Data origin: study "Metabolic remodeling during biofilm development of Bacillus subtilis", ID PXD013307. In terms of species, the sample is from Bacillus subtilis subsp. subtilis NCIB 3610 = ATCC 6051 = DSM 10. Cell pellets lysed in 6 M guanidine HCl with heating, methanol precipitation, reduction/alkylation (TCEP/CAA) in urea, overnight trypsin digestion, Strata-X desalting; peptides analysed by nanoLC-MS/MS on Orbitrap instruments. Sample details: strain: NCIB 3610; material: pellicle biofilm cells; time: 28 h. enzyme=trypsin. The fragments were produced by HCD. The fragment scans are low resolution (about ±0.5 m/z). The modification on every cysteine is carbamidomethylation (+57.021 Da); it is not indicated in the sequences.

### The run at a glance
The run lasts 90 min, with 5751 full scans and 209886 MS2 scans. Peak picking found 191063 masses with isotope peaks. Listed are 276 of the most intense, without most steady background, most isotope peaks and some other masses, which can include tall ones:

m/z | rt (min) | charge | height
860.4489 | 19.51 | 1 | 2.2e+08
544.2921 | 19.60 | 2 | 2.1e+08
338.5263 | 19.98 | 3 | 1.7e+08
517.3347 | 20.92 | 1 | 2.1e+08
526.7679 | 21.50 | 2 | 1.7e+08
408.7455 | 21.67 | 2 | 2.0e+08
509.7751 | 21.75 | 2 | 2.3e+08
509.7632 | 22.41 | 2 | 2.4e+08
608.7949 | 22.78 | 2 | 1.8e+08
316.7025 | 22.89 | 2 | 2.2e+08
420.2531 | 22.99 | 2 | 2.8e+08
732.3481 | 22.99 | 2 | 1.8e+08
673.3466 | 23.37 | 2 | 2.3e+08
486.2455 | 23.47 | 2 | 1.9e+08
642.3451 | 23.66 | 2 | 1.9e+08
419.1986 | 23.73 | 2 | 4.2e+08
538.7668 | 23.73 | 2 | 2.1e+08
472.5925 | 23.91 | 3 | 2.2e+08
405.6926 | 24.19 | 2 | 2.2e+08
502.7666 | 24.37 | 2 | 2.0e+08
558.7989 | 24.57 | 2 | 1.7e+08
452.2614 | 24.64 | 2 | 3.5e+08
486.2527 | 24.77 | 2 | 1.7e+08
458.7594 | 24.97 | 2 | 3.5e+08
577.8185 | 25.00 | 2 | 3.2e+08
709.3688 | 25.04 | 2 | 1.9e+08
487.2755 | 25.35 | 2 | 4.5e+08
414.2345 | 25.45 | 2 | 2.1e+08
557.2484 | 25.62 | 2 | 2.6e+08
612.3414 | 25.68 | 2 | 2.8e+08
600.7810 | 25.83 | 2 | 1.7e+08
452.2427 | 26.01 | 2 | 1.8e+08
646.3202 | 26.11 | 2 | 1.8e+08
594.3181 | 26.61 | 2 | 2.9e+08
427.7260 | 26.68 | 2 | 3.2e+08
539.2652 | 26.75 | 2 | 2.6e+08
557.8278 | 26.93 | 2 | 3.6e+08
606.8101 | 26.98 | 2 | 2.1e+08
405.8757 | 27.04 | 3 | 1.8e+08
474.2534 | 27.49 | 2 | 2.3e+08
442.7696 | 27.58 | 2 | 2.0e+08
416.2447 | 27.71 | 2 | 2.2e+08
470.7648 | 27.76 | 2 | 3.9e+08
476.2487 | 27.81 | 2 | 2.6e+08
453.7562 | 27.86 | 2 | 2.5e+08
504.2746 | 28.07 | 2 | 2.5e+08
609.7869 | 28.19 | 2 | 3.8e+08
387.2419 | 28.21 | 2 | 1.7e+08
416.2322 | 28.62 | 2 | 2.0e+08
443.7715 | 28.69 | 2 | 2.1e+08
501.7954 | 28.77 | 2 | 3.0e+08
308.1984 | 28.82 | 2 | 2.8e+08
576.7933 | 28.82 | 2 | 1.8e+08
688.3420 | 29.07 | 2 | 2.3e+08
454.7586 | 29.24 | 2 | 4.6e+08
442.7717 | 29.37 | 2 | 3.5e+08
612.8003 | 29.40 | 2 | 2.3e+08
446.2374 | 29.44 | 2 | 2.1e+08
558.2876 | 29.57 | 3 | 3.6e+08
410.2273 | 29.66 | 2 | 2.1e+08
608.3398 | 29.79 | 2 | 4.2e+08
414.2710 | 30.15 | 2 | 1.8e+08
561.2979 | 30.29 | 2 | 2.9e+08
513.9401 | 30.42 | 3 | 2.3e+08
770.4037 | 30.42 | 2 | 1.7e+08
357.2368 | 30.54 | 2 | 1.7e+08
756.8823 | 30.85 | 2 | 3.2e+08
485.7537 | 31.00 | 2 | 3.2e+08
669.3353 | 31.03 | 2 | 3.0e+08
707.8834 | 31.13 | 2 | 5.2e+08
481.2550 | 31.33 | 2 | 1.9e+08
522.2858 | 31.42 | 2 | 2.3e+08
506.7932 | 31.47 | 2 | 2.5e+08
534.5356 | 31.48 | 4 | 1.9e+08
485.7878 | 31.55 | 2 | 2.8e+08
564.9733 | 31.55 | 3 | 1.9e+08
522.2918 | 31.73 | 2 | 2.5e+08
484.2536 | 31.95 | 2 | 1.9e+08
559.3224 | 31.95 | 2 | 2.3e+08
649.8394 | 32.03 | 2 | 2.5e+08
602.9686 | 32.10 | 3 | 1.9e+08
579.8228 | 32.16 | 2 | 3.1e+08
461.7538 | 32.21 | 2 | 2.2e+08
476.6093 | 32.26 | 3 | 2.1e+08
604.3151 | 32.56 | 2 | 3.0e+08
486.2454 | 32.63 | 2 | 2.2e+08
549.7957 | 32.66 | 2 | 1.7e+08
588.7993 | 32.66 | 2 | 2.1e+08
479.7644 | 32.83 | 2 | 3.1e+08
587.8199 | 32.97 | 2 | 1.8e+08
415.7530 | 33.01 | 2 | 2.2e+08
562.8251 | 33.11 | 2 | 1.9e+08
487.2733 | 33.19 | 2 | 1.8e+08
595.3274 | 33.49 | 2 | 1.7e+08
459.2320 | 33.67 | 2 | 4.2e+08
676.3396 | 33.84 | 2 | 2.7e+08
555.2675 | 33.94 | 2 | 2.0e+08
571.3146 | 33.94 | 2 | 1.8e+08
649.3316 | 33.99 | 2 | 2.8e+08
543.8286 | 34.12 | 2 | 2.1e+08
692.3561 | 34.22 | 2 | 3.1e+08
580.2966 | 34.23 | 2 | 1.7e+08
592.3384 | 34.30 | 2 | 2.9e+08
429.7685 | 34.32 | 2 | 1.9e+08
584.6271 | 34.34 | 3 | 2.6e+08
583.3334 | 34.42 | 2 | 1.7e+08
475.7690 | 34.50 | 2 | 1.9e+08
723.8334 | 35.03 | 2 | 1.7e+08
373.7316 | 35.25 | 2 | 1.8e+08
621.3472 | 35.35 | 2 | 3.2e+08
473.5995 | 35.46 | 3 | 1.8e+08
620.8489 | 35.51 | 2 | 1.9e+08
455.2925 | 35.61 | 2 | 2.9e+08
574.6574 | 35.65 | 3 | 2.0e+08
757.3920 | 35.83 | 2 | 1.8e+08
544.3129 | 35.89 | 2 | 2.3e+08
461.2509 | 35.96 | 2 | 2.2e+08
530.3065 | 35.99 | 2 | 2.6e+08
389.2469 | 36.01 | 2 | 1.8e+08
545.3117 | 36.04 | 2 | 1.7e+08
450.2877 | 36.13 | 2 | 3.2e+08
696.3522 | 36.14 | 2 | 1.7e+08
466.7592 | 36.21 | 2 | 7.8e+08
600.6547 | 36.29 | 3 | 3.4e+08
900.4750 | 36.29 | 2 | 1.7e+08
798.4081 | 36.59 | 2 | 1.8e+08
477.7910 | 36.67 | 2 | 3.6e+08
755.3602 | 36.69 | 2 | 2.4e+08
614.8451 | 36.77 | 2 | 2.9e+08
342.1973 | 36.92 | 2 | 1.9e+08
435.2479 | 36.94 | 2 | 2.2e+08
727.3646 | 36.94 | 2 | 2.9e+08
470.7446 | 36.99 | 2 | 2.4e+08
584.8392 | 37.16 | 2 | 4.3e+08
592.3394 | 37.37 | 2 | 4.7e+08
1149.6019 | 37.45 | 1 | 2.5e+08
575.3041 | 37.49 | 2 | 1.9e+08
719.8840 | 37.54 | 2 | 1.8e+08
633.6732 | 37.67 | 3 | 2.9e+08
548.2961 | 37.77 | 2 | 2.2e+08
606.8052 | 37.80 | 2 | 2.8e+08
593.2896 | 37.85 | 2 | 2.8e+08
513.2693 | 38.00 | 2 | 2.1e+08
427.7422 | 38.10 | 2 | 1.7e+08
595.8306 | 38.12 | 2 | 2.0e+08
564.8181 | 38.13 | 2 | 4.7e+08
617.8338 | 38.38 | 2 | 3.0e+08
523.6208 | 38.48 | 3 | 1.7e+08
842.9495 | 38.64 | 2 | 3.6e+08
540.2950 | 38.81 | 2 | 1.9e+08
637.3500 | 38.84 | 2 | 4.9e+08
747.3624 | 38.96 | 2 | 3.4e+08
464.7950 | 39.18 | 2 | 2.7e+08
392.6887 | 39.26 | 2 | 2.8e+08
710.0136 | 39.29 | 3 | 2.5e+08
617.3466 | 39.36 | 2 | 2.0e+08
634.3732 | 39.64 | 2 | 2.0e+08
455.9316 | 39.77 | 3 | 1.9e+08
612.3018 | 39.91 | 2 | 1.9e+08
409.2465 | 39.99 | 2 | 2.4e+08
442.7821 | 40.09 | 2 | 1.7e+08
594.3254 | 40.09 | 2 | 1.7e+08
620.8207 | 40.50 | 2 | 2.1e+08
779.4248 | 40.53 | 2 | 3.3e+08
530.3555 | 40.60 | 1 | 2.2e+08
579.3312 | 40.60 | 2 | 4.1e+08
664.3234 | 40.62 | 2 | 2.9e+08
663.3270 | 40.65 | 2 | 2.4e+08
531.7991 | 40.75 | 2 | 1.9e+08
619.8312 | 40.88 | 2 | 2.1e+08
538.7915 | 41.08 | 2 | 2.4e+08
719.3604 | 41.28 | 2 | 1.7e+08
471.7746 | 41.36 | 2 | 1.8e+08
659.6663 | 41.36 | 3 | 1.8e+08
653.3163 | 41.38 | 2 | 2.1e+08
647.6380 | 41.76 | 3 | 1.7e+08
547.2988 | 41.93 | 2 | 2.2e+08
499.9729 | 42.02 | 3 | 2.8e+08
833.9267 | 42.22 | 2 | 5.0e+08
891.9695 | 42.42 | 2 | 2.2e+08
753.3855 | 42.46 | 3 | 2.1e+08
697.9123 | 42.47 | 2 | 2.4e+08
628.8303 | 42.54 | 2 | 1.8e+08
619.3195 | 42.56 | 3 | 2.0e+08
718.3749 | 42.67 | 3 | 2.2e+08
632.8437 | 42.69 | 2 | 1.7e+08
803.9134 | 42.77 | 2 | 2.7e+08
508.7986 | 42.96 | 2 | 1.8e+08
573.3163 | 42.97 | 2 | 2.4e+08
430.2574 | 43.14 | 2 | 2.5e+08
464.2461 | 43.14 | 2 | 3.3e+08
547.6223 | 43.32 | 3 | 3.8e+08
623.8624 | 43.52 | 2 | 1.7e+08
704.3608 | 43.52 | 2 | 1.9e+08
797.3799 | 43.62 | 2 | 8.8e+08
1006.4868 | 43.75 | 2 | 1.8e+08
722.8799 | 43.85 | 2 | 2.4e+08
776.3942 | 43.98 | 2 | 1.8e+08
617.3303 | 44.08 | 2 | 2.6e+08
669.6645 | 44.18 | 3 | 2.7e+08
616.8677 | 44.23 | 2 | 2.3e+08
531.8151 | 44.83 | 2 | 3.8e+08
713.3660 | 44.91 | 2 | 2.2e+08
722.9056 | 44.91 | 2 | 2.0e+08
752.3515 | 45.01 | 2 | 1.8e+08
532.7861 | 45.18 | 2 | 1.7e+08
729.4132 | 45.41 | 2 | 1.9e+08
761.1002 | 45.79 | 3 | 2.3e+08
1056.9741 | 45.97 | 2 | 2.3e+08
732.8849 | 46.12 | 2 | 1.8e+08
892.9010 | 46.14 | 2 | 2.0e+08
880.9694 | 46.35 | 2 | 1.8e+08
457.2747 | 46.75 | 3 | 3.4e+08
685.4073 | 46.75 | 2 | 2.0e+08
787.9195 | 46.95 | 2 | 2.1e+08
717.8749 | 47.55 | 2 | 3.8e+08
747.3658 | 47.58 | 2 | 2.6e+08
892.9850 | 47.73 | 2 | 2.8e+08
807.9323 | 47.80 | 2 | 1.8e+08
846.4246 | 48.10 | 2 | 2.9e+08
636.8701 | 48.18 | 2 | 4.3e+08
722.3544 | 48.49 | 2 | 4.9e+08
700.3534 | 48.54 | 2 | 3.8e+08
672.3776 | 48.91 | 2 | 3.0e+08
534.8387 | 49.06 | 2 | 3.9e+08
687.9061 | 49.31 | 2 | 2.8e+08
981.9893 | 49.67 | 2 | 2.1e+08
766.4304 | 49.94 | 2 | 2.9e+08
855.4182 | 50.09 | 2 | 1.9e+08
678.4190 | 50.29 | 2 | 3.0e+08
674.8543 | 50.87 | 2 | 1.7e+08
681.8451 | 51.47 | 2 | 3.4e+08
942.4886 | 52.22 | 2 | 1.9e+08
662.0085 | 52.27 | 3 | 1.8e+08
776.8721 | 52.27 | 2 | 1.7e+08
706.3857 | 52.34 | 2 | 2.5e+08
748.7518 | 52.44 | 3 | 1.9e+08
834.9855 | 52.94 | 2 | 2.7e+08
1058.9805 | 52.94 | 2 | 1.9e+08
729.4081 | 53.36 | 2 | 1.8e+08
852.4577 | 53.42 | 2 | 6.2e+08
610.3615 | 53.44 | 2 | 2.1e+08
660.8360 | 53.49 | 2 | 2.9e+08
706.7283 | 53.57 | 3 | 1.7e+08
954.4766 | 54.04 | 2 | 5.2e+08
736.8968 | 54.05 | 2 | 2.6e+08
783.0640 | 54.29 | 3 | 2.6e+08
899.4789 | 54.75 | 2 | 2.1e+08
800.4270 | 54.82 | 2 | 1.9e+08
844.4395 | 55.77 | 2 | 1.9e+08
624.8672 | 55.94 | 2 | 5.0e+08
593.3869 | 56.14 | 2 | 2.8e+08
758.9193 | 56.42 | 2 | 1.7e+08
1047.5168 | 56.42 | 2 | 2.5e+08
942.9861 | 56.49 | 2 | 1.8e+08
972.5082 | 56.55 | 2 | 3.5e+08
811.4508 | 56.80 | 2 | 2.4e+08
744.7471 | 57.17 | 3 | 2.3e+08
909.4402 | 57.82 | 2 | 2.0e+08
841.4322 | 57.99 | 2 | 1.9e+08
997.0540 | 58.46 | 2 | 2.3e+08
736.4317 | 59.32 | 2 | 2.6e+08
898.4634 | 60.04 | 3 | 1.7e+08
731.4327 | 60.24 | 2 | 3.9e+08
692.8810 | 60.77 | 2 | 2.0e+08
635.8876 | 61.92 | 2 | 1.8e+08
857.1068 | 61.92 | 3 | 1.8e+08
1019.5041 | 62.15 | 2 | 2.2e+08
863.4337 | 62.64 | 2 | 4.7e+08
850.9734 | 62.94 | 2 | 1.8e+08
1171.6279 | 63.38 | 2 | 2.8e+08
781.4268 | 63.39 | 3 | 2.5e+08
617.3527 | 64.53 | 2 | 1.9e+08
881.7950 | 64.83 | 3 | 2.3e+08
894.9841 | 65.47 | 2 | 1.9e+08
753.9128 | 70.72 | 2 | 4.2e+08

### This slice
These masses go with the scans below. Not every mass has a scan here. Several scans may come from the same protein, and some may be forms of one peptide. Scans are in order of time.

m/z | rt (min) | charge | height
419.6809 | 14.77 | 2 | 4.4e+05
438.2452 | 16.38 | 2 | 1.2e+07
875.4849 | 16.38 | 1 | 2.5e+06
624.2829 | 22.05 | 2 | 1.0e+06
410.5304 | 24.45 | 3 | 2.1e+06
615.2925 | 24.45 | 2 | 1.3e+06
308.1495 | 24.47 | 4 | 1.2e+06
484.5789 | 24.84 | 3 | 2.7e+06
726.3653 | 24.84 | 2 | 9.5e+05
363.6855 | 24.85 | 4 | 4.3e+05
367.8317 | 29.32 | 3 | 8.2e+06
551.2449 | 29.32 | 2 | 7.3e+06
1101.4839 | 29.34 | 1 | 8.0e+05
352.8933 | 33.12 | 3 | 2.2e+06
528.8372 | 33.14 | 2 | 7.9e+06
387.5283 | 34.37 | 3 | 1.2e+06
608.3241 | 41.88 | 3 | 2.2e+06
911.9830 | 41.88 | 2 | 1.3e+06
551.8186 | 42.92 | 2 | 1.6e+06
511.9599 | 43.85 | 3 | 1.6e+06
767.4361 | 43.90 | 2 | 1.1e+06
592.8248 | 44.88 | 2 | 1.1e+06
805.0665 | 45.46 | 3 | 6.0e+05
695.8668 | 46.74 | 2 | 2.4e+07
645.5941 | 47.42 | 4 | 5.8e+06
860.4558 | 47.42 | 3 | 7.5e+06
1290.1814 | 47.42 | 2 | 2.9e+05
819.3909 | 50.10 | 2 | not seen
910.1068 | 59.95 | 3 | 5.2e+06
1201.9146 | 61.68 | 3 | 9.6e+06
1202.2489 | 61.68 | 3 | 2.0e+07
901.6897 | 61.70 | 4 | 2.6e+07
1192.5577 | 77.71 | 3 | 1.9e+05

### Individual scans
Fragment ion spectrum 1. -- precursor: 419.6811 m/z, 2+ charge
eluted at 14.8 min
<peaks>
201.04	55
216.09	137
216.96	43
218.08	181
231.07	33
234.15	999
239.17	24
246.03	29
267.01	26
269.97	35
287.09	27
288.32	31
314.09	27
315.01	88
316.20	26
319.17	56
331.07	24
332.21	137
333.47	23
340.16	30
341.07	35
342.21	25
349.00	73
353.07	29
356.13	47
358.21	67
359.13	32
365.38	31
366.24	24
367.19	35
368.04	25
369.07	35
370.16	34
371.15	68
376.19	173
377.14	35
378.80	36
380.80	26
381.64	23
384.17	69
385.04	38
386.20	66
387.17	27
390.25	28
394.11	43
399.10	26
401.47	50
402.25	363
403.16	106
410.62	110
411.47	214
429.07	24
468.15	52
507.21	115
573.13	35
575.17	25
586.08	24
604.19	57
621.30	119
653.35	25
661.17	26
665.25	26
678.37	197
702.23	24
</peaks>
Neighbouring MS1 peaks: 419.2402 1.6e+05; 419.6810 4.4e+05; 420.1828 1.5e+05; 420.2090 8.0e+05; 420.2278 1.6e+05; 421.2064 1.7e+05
Interpreted peaks: 319.17 -> y3 +TAK; 376.19 -> y4 +G; 507.21 -> y5 +M; 621.30 -> y6 +N; 678.37 -> y7 +G; 332.21 -> b3 +CGN; 358.21 -> y4-H2O; 314.09 -> b3-H2O; 315.01 -> b3-NH3; 218.08 -> b2 or y2; 410.62 -> precursor-H2O++; 377.14 -> y4 isotope
Sequence: CGNMGTAK
Probability: 0.99
Source protein: Sulfate adenylyltransferase (sat, O34764)

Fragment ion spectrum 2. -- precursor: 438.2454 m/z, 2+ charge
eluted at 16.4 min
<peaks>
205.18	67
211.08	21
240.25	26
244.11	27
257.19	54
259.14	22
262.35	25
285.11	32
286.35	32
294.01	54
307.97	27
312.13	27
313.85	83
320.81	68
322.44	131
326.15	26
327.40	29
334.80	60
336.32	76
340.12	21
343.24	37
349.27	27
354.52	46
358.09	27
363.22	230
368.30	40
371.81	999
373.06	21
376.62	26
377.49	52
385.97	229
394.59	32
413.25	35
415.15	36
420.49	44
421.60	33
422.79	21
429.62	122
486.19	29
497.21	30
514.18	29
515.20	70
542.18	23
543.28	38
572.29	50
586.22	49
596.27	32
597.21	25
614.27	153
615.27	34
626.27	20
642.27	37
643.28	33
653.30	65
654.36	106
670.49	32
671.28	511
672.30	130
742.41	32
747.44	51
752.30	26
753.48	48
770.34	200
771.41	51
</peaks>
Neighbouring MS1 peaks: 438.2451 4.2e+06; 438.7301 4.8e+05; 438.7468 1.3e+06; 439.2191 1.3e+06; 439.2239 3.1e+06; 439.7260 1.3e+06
Interpreted peaks: 257.19 -> b2 +KK; 515.20 -> b4 +EE; 614.27 -> b5 +V; 671.28 -> b6 +G; 770.34 -> b7 +V; 497.21 -> b4-H2O; 596.27 -> b5-H2O; 653.30 -> b6-H2O; 654.36 -> b6-NH3; 358.09 -> a3; 385.97 -> b3 or b7++; 615.27 -> b5 isotope; 672.30 -> b6 isotope; 771.41 -> b7 isotope
Sequence: KKEEVGVS
Probability: 0.99
Source protein: Sulfate adenylyltransferase (sat, O34764)

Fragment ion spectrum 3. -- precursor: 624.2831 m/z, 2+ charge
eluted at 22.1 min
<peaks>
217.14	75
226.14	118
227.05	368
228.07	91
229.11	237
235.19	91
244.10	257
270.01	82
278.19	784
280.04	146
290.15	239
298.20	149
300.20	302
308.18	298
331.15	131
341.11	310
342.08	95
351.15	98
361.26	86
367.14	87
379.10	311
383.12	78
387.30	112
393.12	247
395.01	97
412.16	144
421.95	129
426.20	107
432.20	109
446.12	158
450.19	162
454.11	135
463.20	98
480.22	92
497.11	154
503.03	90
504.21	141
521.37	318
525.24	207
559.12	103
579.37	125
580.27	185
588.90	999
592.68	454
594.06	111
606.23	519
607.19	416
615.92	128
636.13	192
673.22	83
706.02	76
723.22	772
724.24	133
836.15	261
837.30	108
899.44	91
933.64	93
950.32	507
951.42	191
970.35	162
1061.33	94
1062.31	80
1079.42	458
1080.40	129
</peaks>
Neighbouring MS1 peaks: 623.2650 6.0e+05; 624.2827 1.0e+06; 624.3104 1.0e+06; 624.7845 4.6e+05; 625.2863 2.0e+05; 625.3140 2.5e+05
Interpreted peaks: 278.19 -> y2 +MK; 393.12 -> y3 +D; 521.37 -> y4 +Q; 636.13 -> y5 +D; 723.22 -> y6 +S; 950.32 -> y8 +NL; 1079.42 -> y9 +E; 588.90 -> y10++ +P; 298.20 -> b3 +APE; 412.16 -> b4 +N; 525.24 -> b5 +L; 970.35 -> b9; 706.02 -> y6-NH3; 280.04 -> b3-H2O; 395.01 -> b4-NH3; 270.01 -> a3; 724.24 -> y6 isotope; 951.42 -> y8 isotope; 1080.40 -> y9 isotope
Sequence: APENLSDQDMK
Probability: 0.99
Source protein: Ribosomal RNA large subunit methyltransferase H (rlmH, Q45601)

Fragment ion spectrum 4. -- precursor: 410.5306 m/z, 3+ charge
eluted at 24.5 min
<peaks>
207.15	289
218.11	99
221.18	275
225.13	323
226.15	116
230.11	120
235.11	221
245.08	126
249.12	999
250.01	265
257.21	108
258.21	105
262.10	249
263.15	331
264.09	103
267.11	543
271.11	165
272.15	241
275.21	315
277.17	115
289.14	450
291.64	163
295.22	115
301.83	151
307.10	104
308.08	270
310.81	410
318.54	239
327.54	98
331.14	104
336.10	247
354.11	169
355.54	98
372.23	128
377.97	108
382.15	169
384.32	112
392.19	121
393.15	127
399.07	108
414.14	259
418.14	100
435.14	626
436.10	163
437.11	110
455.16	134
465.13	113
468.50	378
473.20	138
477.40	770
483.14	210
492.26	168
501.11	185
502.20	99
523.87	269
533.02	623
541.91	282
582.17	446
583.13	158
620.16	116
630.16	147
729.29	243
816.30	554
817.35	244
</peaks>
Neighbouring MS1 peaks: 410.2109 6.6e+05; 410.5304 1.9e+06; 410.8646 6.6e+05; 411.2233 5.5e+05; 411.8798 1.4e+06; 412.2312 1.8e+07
Interpreted peaks: 275.21 -> y2 +KK; 435.14 -> y3 +C; 582.17 -> y4 +F; 291.64 -> y4++; 729.29 -> y5 +F; 816.30 -> y6 +S; 477.40 -> y7++ +H; 541.91 -> y8++ +E; 414.14 -> b3 +FEH; 501.11 -> b4 +S; 418.14 -> y3-NH3; 483.14 -> b4-H2O; 630.16 -> b5-H2O; 249.12 -> a2; 436.10 -> y3 isotope; 583.13 -> y4 isotope; 817.35 -> y6 isotope
Sequence: FEHSFFCKK
Probability: 0.99
Source protein: Sulfate adenylyltransferase (sat, O34764)

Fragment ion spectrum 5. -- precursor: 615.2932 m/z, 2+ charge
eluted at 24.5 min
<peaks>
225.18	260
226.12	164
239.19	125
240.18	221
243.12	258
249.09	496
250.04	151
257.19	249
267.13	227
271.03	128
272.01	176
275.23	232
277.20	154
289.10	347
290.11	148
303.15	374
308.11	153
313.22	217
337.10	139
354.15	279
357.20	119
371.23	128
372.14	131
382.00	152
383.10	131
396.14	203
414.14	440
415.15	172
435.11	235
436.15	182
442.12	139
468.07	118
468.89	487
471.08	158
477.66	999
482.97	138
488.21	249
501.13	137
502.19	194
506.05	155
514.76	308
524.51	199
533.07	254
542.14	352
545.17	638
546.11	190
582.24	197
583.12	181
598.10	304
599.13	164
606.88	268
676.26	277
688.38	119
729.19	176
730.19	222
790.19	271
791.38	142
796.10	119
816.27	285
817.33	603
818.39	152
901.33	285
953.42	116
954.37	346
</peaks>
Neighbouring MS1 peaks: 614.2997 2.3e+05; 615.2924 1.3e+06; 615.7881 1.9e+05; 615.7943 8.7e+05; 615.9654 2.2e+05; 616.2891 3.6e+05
Same neutral mass as scan 4, in a different charge state and at about the same time. The peaks in common include that scan's b3, b4, y2, y3, y4, y5, y6 and y7++.
Interpreted peaks: 275.23 -> y2 +KK; 435.11 -> y3 +C; 582.24 -> y4 +F; 729.19 -> y5 +F; 816.27 -> y6 +S; 953.42 -> y7 +H; 477.66 -> y7++; 277.20 -> b2 +FE; 414.14 -> b3 +H; 501.13 -> b4 +S; 257.19 -> y2-H2O; 396.14 -> b3-H2O; 249.09 -> a2; 542.14 -> y8++ or b8++; 415.15 -> b3 isotope
Sequence: FEHSFFCKK
Probability: 0.99
Source protein: Sulfate adenylyltransferase (sat, O34764)

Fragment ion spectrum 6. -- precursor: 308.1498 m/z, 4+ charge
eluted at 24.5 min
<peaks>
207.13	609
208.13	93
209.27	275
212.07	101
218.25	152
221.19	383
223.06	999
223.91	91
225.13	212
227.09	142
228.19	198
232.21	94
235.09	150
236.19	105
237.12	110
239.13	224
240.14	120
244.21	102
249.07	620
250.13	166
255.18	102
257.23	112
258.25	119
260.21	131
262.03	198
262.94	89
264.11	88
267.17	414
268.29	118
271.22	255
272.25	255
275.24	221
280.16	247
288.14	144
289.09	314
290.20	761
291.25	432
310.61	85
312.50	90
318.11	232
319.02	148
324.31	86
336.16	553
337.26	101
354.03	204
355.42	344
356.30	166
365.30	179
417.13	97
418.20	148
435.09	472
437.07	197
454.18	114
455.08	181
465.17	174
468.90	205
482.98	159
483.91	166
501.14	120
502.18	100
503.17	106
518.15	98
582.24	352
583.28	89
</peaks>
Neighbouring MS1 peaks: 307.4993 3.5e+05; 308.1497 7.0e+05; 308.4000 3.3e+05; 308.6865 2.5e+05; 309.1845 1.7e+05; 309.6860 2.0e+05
The same neutral mass as scan 4, at another charge and at about the same time. Shared peaks include scan 4's b4, y2, y3 and y4.
Interpreted peaks: 275.24 -> y2 +KK; 435.09 -> y3 +C; 582.24 -> y4 +F; 365.30 -> y5++ +F; 501.14 -> b4; 249.07 -> a2; 583.28 -> y4 isotope
Sequence: FEHSFFCKK
Probability: 0.99
Source protein: Sulfate adenylyltransferase (sat, O34764)

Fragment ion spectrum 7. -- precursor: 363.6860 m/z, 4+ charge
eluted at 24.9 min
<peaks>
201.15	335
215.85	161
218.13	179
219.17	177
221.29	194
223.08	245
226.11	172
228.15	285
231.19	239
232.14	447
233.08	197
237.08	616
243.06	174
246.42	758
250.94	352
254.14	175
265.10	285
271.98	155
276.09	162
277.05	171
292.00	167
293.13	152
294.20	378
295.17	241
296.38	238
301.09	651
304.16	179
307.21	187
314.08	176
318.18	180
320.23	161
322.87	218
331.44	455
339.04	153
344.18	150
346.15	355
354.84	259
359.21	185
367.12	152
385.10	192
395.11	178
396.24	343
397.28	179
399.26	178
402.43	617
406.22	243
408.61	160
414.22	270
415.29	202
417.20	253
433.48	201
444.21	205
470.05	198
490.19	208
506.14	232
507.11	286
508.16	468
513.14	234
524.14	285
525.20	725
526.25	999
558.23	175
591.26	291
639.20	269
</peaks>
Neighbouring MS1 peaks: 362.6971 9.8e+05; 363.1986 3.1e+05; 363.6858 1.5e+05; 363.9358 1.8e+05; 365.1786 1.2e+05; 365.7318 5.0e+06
Interpreted peaks: 232.14 -> y2 +GR; 331.44 -> y3 +V; 444.21 -> y4 +I; 591.26 -> y5 +F; 243.06 -> b2 +KN; 406.22 -> b3 +Y
Sequence: KNYGCTHFIVGR
Probability: 0.99
Source protein: Sulfate adenylyltransferase (sat, O34764) (or a close relative)

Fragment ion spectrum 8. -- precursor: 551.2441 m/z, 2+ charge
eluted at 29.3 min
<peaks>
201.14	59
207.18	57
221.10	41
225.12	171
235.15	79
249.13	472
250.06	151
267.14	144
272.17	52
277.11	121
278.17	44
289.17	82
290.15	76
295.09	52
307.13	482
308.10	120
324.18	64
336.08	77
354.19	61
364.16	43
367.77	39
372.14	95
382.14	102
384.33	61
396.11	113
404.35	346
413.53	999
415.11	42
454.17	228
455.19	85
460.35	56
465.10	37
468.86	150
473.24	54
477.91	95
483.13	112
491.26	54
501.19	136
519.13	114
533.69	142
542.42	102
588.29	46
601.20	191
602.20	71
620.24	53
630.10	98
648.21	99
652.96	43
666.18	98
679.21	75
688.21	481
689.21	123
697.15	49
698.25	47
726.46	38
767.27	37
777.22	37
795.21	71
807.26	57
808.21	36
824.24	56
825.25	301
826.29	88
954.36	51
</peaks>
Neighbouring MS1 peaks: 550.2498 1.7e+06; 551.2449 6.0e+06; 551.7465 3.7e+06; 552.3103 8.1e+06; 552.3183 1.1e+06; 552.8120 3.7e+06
Compared with scan 4, this peptide measures about 128.10 Da lighter. The peaks in common include that scan's b4. Moved by the same mass, divided by the ion's charge: scan 4's y3 to 307.13 (y2 here), y4 to 454.17 (y3 here), y5 to 601.20 (y4 here), y6 to 688.21 (y5 here), y7++ to 413.53 (y6++ here).
Interpreted peaks: 307.13 -> y2 +CK; 454.17 -> y3 +F; 601.20 -> y4 +F; 688.21 -> y5 +S; 825.25 -> y6 +H; 413.53 -> y6++; 954.36 -> y7 +E; 477.91 -> y7++; 277.11 -> b2 +FE; 501.19 -> b4 +HS; 648.21 -> b5 +F; 795.21 -> b6 +F; 289.17 -> y2-H2O; 807.26 -> y6-H2O; 404.35 -> y6-H2O++; 468.86 -> y7-H2O++; 396.11 -> b3-H2O; 483.13 -> b4-H2O; 777.22 -> b6-H2O; 249.13 -> a2; 620.24 -> a5; 767.27 -> a6; 542.42 -> precursor-H2O++; 455.19 -> y3 isotope; 602.20 -> y4 isotope; 689.21 -> y5 isotope; 826.29 -> y6 isotope
Sequence: FEHSFFCK
Probability: 0.99
Source protein: Sulfate adenylyltransferase (sat, O34764)

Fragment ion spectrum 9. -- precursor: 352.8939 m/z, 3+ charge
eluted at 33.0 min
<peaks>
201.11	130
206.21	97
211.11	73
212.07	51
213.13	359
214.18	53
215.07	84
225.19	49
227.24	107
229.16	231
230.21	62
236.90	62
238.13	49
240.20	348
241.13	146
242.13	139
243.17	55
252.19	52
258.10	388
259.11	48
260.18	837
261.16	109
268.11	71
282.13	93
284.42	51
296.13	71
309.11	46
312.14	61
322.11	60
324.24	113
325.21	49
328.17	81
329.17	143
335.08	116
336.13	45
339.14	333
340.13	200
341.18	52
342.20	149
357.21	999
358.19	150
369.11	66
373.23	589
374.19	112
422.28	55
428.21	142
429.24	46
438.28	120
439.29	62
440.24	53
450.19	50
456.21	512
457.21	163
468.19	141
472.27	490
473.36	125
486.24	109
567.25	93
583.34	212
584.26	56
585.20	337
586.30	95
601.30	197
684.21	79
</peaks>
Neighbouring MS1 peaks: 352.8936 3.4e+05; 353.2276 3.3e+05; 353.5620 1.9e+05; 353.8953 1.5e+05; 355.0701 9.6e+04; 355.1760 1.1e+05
Interpreted peaks: 260.18 -> y2 +IK; 373.23 -> y3 +L; 472.27 -> y4 +V; 601.30 -> y5 +E; 258.10 -> b2 +KE; 357.21 -> b3 +V; 585.20 -> b5 +VE; 583.34 -> y5-H2O; 339.14 -> b3-H2O; 567.25 -> b5-H2O; 329.17 -> a3; 456.21 -> b4 or b8++; 358.19 -> b3 isotope; 374.19 -> y3 isotope; 473.36 -> y4 isotope; 584.26 -> y5-H2O isotope; 586.30 -> b5 isotope
Sequence: KEVVEVLIK
Probability: 0.99
Source protein: Sulfate adenylyltransferase (sat, O34764)

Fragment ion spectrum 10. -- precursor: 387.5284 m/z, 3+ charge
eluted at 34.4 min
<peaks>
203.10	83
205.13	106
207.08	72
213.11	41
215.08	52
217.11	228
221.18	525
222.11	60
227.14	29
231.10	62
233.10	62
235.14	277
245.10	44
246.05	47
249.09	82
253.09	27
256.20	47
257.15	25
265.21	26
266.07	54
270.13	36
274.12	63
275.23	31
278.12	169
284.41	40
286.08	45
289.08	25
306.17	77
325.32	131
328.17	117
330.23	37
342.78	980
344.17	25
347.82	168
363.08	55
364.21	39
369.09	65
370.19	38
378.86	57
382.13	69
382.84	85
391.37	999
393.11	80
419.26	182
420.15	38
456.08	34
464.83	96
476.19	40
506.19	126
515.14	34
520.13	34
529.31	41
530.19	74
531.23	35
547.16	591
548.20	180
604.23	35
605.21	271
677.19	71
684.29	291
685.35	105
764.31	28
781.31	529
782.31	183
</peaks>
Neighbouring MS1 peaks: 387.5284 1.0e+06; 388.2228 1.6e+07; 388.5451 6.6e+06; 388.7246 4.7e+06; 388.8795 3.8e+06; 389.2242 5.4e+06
Interpreted peaks: 306.17 -> y2 +MR; 419.26 -> y3 +L; 547.16 -> y4 +Q; 274.12 -> y4++; 684.29 -> y5 +H; 342.78 -> y5++; 781.31 -> y6 +P; 391.37 -> y6++; 464.83 -> y7++ +F; 233.10 -> b2 +MT; 506.19 -> y8-H2O++; 205.13 -> a2; 420.15 -> y3 isotope; 548.20 -> y4 isotope; 685.35 -> y5 isotope; 782.31 -> y6 isotope
Sequence: MTFPHQLMR
Probability: 0.99
Source protein: Ribosomal RNA large subunit methyltransferase H (rlmH, Q45601)

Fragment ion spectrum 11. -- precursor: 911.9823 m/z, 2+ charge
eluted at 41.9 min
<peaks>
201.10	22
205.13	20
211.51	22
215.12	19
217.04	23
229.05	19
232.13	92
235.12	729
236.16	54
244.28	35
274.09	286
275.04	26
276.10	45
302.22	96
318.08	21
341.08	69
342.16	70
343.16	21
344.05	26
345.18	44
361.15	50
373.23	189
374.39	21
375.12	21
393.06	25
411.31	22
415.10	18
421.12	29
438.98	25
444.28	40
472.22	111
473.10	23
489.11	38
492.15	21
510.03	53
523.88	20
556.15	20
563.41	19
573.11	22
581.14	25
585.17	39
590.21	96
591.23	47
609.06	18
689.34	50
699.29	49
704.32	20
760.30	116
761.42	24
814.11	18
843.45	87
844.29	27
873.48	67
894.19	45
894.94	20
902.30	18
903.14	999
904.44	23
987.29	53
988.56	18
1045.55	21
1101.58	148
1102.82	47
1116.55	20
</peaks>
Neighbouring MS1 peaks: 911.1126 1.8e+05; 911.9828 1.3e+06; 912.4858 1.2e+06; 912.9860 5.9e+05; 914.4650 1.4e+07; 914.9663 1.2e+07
Interpreted peaks: 232.13 -> y2 +GR; 361.15 -> y3 +E; 489.11 -> y4 +Q; 590.21 -> y5 +T; 689.34 -> y6 +V; 760.30 -> y7 +A; 873.48 -> y8 +I; 1101.58 -> y10 +NN; 843.45 -> y16++; 235.12 -> b2 +HP; 215.12 -> y2-NH3; 344.05 -> y3-NH3; 472.22 -> y4-NH3; 217.04 -> b2-H2O; 274.09 -> b3-H2O; 421.12 -> b4-H2O; 492.15 -> b5-H2O; 704.32 -> b7-H2O; 1045.55 -> b10-H2O; 1116.55 -> b11-H2O; 903.14 -> precursor-H2O++; 473.10 -> y4-NH3 isotope; 761.42 -> y7 isotope
Sequence: HPGFAVLNNIAVTQEGR
Probability: 0.99
Source protein: Heme-degrading monooxygenase HmoB (hmoB, P38049)

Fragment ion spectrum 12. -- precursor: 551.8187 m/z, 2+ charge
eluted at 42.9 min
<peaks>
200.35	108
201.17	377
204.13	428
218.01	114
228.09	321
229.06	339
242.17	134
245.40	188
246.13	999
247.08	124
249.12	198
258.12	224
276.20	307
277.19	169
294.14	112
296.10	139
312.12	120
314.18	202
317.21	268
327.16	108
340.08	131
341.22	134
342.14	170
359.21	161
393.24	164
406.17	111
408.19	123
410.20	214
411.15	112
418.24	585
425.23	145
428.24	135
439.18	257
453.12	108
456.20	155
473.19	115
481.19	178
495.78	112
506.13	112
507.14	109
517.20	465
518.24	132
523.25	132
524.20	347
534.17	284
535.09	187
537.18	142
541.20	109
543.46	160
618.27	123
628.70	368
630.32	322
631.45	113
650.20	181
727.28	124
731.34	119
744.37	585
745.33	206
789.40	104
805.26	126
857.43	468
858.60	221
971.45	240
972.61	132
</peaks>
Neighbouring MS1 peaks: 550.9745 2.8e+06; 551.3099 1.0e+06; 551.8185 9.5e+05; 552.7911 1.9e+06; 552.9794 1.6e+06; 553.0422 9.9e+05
Interpreted peaks: 204.13 -> y2 +GK; 317.21 -> y3 +I; 418.24 -> y4 +T; 517.20 -> y5 +V; 630.32 -> y6 +I; 744.37 -> y7 +N; 857.43 -> y8 +I; 971.45 -> y9 +N; 246.13 -> b2 +MN; 359.21 -> b3 +I; 473.19 -> b4 +N; 228.09 -> b2-H2O; 229.06 -> b2-NH3; 341.22 -> b3-H2O; 342.14 -> b3-NH3; 456.20 -> b4-NH3; 218.01 -> a2; 518.24 -> y5 isotope; 631.45 -> y6 isotope; 745.33 -> y7 isotope; 858.60 -> y8 isotope; 972.61 -> y9 isotope
Sequence: MNINIVTIGK
Probability: 0.99
Source protein: Ribosomal RNA large subunit methyltransferase H (rlmH, Q45601)

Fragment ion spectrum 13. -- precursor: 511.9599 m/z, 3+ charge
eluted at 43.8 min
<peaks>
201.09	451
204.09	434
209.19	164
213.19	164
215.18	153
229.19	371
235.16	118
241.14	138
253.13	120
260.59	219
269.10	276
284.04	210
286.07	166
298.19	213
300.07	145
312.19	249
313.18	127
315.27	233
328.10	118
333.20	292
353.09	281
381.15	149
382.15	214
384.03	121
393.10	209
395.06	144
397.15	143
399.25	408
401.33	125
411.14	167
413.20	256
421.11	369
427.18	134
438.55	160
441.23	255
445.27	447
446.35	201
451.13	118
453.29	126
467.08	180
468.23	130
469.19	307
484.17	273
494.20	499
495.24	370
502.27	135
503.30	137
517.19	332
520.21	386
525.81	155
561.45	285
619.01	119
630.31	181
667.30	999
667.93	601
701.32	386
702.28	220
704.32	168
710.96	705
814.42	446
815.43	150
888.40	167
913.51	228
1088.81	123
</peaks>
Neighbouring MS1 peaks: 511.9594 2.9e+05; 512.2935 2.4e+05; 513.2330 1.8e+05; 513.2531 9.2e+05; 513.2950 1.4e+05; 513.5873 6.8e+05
Interpreted peaks: 204.09 -> y2 +GK; 333.20 -> y3 +E; 517.19 -> y5 +AI; 630.31 -> y6 +L; 701.32 -> y7 +A; 814.42 -> y8 +I; 913.51 -> y9 +V; 525.81 -> y10++ +H; 561.45 -> y11++ +A; 619.01 -> y12++ +D; 667.30 -> y13++ +P; 445.27 -> y13+++; 710.96 -> y14++ +S; 201.09 -> b2 +IS; 298.19 -> b3 +P; 413.20 -> b4 +D; 484.17 -> b5 +A; 702.28 -> y7 isotope
Sequence: ISPDAHVIALAIEGK
Probability: 0.99
Source protein: Ribosomal RNA large subunit methyltransferase H (rlmH, Q45601)

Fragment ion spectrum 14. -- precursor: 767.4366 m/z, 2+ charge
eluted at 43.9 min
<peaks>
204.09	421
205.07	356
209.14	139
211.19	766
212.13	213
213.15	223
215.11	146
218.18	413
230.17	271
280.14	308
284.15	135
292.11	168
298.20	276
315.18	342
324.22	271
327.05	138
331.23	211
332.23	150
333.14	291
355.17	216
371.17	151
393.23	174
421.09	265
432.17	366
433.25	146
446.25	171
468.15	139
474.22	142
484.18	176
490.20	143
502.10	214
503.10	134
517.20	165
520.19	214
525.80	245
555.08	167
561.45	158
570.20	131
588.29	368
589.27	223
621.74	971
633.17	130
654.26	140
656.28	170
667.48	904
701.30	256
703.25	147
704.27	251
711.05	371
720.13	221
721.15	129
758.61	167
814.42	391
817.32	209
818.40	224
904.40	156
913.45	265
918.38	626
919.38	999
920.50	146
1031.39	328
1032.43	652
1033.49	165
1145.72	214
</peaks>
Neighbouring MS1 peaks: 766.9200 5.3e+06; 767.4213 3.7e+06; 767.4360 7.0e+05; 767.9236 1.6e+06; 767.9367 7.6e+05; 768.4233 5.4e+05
The same neutral mass as scan 13, in a different charge state and at about the same time. The peaks in common include that scan's y5, y7, y8, y9, y10++, y11++, y13++ and y14++.
Interpreted peaks: 204.09 -> y2 +GK; 333.14 -> y3 +E; 446.25 -> y4 +I; 517.20 -> y5 +A; 701.30 -> y7 +AL; 814.42 -> y8 +I; 913.45 -> y9 +V; 525.80 -> y10++ +H; 561.45 -> y11++ +A; 667.48 -> y13++ +PD; 711.05 -> y14++ +S; 298.20 -> b3 +ISP; 484.18 -> b5 +DA; 720.13 -> b7 +HV; 904.40 -> b9 +IA; 280.14 -> b3-H2O; 758.61 -> precursor-H2O++; 721.15 -> b7 isotope
Sequence: ISPDAHVIALAIEGK
Probability: 0.99
Source protein: Ribosomal RNA large subunit methyltransferase H (rlmH, Q45601)

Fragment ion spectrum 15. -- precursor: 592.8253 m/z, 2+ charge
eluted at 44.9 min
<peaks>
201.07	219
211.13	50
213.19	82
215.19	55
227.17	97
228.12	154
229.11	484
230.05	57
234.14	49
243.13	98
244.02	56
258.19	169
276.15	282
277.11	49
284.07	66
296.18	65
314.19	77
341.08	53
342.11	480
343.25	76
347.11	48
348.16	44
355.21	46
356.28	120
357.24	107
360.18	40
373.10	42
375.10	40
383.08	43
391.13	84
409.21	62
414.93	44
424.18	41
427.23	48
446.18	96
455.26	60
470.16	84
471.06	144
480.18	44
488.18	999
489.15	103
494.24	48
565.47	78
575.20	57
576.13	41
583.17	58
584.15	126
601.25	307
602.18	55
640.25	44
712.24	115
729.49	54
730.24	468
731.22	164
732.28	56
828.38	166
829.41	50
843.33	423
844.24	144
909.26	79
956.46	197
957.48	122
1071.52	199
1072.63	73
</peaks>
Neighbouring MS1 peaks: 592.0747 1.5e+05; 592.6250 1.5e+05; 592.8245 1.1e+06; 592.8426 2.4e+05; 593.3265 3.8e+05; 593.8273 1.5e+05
Interpreted peaks: 276.15 -> y2 +EK; 391.13 -> y3 +D; 488.18 -> y4 +P; 601.25 -> y5 +L; 730.24 -> y6 +E; 843.33 -> y7 +I; 956.46 -> y8 +I; 1071.52 -> y9 +D; 229.11 -> b2 +ID; 342.11 -> b3 +I; 455.26 -> b4 +I; 373.10 -> y3-H2O; 470.16 -> y4-H2O; 471.06 -> y4-NH3; 583.17 -> y5-H2O; 712.24 -> y6-H2O; 211.13 -> b2-H2O; 201.07 -> a2; 314.19 -> a3; 427.23 -> a4; 489.15 -> y4 isotope; 602.18 -> y5 isotope; 731.22 -> y6 isotope; 844.24 -> y7 isotope; 957.48 -> y8 isotope; 1072.63 -> y9 isotope
Sequence: IDIIELPDEK
Probability: 0.99
Source protein: Ribosomal RNA large subunit methyltransferase H (rlmH, Q45601)

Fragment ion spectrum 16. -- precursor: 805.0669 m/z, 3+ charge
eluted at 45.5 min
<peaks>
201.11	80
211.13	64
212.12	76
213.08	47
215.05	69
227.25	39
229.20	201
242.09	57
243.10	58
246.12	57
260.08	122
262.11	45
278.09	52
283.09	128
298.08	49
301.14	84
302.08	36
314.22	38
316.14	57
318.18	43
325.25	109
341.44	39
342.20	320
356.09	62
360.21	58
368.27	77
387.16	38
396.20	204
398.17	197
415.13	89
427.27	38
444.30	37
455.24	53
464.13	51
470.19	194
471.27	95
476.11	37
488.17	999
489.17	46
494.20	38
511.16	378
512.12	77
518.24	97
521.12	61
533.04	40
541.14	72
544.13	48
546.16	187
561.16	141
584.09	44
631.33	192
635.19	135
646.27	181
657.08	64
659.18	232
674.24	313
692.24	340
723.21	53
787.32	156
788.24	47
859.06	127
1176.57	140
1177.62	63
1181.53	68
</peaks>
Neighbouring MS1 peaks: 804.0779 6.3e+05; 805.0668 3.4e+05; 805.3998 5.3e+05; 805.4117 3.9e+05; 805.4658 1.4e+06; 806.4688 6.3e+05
Relative to scan 15, this peptide measures about 1228.54 Da heavier. The peaks in common include scan 15's b2, b3 and b4.
Interpreted peaks: 278.09 -> y2 +MK; 1176.57 -> y10; 859.06 -> y15++; 229.20 -> b2 +ID; 342.20 -> b3 +I; 455.24 -> b4 +I; 260.08 -> y2-H2O; 211.13 -> b2-H2O; 659.18 -> b12-H2O++; 201.11 -> a2; 314.22 -> a3; 1177.62 -> y10 isotope
Sequence: IDIIELPDEKAPENLSDQDMK
Probability: 0.99
Source protein: Ribosomal RNA large subunit methyltransferase H (rlmH, Q45601)

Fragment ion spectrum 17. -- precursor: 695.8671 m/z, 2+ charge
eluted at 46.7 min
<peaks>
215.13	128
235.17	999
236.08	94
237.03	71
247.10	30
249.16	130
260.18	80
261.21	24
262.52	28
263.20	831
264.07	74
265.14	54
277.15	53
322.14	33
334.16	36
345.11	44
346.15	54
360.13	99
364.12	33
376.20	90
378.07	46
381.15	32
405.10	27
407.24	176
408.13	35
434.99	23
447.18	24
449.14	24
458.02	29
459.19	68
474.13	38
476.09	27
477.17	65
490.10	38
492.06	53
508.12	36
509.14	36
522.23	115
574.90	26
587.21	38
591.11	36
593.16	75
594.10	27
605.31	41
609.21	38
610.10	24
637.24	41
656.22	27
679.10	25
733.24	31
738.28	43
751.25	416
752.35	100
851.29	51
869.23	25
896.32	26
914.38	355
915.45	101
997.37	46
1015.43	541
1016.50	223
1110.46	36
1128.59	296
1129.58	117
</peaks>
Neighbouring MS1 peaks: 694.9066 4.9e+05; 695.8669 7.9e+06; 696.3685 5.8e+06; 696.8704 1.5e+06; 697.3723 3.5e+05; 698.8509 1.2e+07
Interpreted peaks: 260.18 -> y2 +LK; 407.24 -> y3 +F; 522.23 -> y4 +D; 593.16 -> y5 +A; 751.25 -> y7 +GT; 914.38 -> y8 +Y; 1015.43 -> y9 +T; 1128.59 -> y10 +I; 263.20 -> b2 +VY; 376.20 -> b3 +I; 477.17 -> b4 +T; 733.24 -> y7-H2O; 896.32 -> y8-H2O; 997.37 -> y9-H2O; 1110.46 -> y10-H2O; 459.19 -> b4-H2O; 851.29 -> b8-H2O; 235.17 -> a2; 408.13 -> y3 isotope; 594.10 -> y5 isotope; 752.35 -> y7 isotope; 915.45 -> y8 isotope; 1016.50 -> y9 isotope; 1129.58 -> y10 isotope
Sequence: VYITYGTADFLK
Probability: 0.99
Source protein: Heme-degrading monooxygenase HmoB (hmoB, P38049)

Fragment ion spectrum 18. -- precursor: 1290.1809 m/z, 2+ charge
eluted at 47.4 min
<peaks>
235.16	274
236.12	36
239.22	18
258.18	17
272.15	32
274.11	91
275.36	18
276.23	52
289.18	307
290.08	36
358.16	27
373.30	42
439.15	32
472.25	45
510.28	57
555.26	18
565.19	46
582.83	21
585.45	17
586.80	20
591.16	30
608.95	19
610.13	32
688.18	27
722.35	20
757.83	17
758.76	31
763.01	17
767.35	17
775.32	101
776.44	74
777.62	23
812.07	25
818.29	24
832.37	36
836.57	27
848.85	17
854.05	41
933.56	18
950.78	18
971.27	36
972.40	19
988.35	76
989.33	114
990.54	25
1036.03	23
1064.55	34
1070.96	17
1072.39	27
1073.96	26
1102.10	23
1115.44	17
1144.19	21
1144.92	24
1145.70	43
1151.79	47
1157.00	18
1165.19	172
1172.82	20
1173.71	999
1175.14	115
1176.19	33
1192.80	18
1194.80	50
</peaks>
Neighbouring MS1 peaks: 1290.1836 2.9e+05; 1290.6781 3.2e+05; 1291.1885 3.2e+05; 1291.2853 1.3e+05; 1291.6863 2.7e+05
Interpreted peaks: 289.18 -> y2 +NR; 565.19 -> y4 +FE; 775.32 -> y6 +PL; 988.35 -> y8 +GR; 235.16 -> b2 +HP; 439.15 -> b4 +GF; 510.28 -> b5 +A; 722.35 -> b7 +VL; 836.57 -> b8 +N; 272.15 -> y2-NH3; 274.11 -> b3-H2O; 591.16 -> b6-H2O; 818.29 -> b8-H2O
Sequence: HPGFAVLNNIAVTQEGRPLFENR
Probability: 0.99
Source protein: Heme-degrading monooxygenase HmoB (hmoB, P38049)

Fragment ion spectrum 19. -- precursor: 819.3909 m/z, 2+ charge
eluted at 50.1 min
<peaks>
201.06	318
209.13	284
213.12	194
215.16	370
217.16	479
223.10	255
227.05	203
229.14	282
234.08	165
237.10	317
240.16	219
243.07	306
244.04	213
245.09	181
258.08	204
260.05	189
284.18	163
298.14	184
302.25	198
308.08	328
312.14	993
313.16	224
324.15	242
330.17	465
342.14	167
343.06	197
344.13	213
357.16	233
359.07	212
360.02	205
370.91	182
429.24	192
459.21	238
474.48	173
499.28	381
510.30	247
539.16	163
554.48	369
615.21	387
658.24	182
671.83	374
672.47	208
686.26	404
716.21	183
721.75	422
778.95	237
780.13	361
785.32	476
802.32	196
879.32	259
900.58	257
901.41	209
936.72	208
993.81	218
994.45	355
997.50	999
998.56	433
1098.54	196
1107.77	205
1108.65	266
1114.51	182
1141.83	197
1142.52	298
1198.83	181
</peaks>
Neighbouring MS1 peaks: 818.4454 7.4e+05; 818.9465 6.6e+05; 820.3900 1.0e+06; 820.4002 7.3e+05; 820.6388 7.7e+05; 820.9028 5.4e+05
Interpreted peaks: none made
Sequence: unknown

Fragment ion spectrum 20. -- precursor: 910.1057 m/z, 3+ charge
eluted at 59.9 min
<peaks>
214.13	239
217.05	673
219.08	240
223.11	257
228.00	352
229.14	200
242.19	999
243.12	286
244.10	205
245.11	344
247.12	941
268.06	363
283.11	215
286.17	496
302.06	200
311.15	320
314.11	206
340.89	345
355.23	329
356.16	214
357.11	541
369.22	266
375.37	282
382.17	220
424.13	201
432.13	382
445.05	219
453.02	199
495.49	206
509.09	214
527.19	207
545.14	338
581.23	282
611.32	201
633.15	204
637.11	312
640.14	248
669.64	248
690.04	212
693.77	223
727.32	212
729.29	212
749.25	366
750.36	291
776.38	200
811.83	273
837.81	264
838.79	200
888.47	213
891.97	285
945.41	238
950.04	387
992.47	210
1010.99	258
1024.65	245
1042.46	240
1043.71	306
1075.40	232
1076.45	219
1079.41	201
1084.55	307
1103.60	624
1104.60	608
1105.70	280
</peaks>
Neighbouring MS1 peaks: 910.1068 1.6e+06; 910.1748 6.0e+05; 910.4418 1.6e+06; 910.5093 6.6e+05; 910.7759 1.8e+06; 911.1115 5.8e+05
Interpreted peaks: 247.12 -> y2 +VE; 729.29 -> y6; 217.05 -> b2 +DT; 432.13 -> b5 +SAG; 545.14 -> b6 +I; 727.32 -> b14++; 950.04 -> b18++; 357.11 -> b4-H2O; 527.19 -> b6-H2O
Sequence: DTSAGIDTTSIFSRPSYVTTYFAVE
Probability: 0.90
Source protein: Heme-degrading monooxygenase HmoB (hmoB, P38049)

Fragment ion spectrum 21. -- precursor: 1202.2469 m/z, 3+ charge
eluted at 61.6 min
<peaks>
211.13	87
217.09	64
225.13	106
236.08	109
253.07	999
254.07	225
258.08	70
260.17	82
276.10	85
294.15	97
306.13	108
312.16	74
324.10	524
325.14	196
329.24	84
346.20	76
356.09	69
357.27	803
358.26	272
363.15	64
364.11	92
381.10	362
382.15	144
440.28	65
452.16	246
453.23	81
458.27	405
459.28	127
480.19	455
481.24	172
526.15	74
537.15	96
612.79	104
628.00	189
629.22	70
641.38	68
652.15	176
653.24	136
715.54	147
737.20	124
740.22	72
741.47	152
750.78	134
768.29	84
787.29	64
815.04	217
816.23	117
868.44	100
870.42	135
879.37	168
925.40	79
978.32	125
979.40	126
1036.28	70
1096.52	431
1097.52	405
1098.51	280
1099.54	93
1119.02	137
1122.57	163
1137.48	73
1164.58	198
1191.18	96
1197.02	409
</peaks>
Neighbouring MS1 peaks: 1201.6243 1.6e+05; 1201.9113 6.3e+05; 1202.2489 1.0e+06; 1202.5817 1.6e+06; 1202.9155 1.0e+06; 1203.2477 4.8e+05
Interpreted peaks: 260.17 -> y2 +LK; 357.27 -> y3 +P; 458.27 -> y4 +T; 741.47 -> y7 +LGI; 1096.52 -> y10 +PEE; 612.79 -> y11++ +K; 253.07 -> b2 +DH; 324.10 -> b3 +A; 381.10 -> b4 +G; 480.19 -> b5 +V; 537.15 -> b6 +G; 652.15 -> b7 +D; 978.32 -> b9 +YY; 750.78 -> b14++; 440.28 -> y4-H2O; 306.13 -> b3-H2O; 363.15 -> b4-H2O; 225.13 -> a2; 452.16 -> a5; 787.29 -> a8; 358.26 -> y3 isotope; 459.28 -> y4 isotope; 481.24 -> b5 isotope
Sequence: DHAGVGDYYGTYEAQELFDTFKPEELGITPLK selected as M+1
Probability: 0.55
Close rivals: something unlisted, probability 0.45
Source protein: Sulfate adenylyltransferase (sat, O34764), if the peptide is right

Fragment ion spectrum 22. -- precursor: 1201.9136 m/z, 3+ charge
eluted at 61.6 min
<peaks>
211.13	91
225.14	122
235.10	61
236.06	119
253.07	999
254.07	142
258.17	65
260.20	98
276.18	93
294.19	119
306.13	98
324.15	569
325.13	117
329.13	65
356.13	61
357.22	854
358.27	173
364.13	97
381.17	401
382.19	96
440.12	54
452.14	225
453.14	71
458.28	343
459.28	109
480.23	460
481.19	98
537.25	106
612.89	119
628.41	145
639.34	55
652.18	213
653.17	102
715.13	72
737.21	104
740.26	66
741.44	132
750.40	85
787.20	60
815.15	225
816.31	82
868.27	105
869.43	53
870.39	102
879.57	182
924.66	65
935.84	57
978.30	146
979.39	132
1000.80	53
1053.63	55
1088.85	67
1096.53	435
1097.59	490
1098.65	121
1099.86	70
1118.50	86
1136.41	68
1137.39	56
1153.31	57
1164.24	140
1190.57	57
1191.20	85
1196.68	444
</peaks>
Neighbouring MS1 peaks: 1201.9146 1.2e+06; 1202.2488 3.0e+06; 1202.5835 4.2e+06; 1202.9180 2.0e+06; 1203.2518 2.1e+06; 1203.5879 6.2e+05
Interpreted peaks: 260.20 -> y2 +LK; 357.22 -> y3 +P; 458.28 -> y4 +T; 628.41 -> y6 +GI; 741.44 -> y7 +L; 1096.53 -> y10 +PEE; 612.89 -> y11++ +K; 924.66 -> y16++; 253.07 -> b2 +DH; 324.15 -> b3 +A; 381.17 -> b4 +G; 480.23 -> b5 +V; 537.25 -> b6 +G; 652.18 -> b7 +D; 978.30 -> b9 +YY; 1136.41 -> b11 +GT; 750.40 -> b14++ +YEA; 935.84 -> b17++ +QEL; 1190.57 -> b21++; 235.10 -> b2-H2O; 306.13 -> b3-H2O; 225.14 -> a2; 358.27 -> y3 isotope; 382.19 -> b4 isotope; 459.28 -> y4 isotope; 481.19 -> b5 isotope; 653.17 -> b7 isotope; 1137.39 -> b11 isotope
Sequence: DHAGVGDYYGTYEAQELFDTFKPEELGITPLK
Probability: 0.99
Source protein: Sulfate adenylyltransferase (sat, O34764)

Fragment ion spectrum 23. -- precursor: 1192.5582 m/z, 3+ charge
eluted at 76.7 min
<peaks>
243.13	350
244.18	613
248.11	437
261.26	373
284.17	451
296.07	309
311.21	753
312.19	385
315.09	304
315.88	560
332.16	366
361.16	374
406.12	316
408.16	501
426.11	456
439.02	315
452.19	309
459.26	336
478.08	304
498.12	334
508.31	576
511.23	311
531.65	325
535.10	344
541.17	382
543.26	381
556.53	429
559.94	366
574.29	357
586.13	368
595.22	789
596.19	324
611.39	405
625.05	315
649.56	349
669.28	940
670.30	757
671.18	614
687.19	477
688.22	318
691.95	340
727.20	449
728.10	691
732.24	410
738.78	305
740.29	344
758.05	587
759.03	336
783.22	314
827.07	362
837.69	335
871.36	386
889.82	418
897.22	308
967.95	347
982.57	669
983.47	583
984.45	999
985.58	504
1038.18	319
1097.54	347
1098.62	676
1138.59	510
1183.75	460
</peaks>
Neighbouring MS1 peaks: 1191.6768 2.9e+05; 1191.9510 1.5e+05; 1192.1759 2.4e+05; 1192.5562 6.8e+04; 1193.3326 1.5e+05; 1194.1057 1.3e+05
Interpreted peaks: none made
Sequence: not identified

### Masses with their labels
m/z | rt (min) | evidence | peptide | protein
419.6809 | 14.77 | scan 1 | CGNMGTAK | sat
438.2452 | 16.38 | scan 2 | KKEEVGVS | sat
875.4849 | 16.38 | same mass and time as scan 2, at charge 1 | KKEEVGVS | sat
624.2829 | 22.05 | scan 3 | APENLSDQDMK | rlmH
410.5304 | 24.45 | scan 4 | FEHSFFCKK | sat
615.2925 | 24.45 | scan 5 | FEHSFFCKK | sat
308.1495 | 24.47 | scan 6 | FEHSFFCKK | sat
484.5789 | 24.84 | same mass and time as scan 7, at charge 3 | KNYGCTHFIVGR | sat (or a close relative)
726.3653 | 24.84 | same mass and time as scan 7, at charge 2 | KNYGCTHFIVGR | sat (or a close relative)
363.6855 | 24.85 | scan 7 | KNYGCTHFIVGR | sat (or a close relative)
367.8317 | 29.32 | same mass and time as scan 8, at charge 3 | FEHSFFCK | sat
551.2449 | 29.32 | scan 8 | FEHSFFCK | sat
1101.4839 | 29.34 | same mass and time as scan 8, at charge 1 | FEHSFFCK | sat
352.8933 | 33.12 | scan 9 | KEVVEVLIK | sat
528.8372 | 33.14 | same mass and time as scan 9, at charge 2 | KEVVEVLIK | sat
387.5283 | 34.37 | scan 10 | MTFPHQLMR | rlmH
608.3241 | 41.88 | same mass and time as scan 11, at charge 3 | HPGFAVLNNIAVTQEGR | hmoB
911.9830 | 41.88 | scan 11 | HPGFAVLNNIAVTQEGR | hmoB
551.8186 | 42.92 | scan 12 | MNINIVTIGK | rlmH
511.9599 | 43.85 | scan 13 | ISPDAHVIALAIEGK | rlmH
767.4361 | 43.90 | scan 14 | ISPDAHVIALAIEGK | rlmH
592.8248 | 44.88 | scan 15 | IDIIELPDEK | rlmH
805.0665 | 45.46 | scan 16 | IDIIELPDEKAPENLSDQDMK | rlmH
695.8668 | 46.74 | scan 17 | VYITYGTADFLK | hmoB
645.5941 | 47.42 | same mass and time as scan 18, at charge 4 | HPGFAVLNNIAVTQEGRPLFENR | hmoB
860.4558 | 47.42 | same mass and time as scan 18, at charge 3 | HPGFAVLNNIAVTQEGRPLFENR | hmoB
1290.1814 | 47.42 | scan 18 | HPGFAVLNNIAVTQEGRPLFENR | hmoB
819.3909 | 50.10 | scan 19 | not assigned | -
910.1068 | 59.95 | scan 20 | DTSAGIDTTSIFSRPSYVTTYFAVE | hmoB
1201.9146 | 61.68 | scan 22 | DHAGVGDYYGTYEAQELFDTFKPEELGITPLK | sat
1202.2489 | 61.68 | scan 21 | DHAGVGDYYGTYEAQELFDTFKPEELGITPLK selected as M+1 (uncertain) | sat, if the peptide is right
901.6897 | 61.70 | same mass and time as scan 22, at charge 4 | DHAGVGDYYGTYEAQELFDTFKPEELGITPLK | sat
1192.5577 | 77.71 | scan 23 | not assigned | -

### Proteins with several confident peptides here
- Scans 1, 2, 4, 5, 6, 7, 8, 9 and 22: 7 peptides of Sulfate adenylyltransferase (sat, O34764). These scans cover residues 269-329, 363-371 and 375-382 of its 382 residues. 1 of the peptides could also come from a close relative. Scan 21 may belong here too.
- Scans 3, 10, 12, 13, 14, 15 and 16: 6 peptides of Ribosomal RNA large subunit methyltransferase H (rlmH, Q45601). These scans cover residues 1-10, 33-53, 67-81 and 130-138 of its 159 residues.
- Scans 11, 17, 18 and 20: 4 peptides of Heme-degrading monooxygenase HmoB (hmoB, P38049). These scans cover residues 3-14, 63-85 and 142-166 of its 166 residues.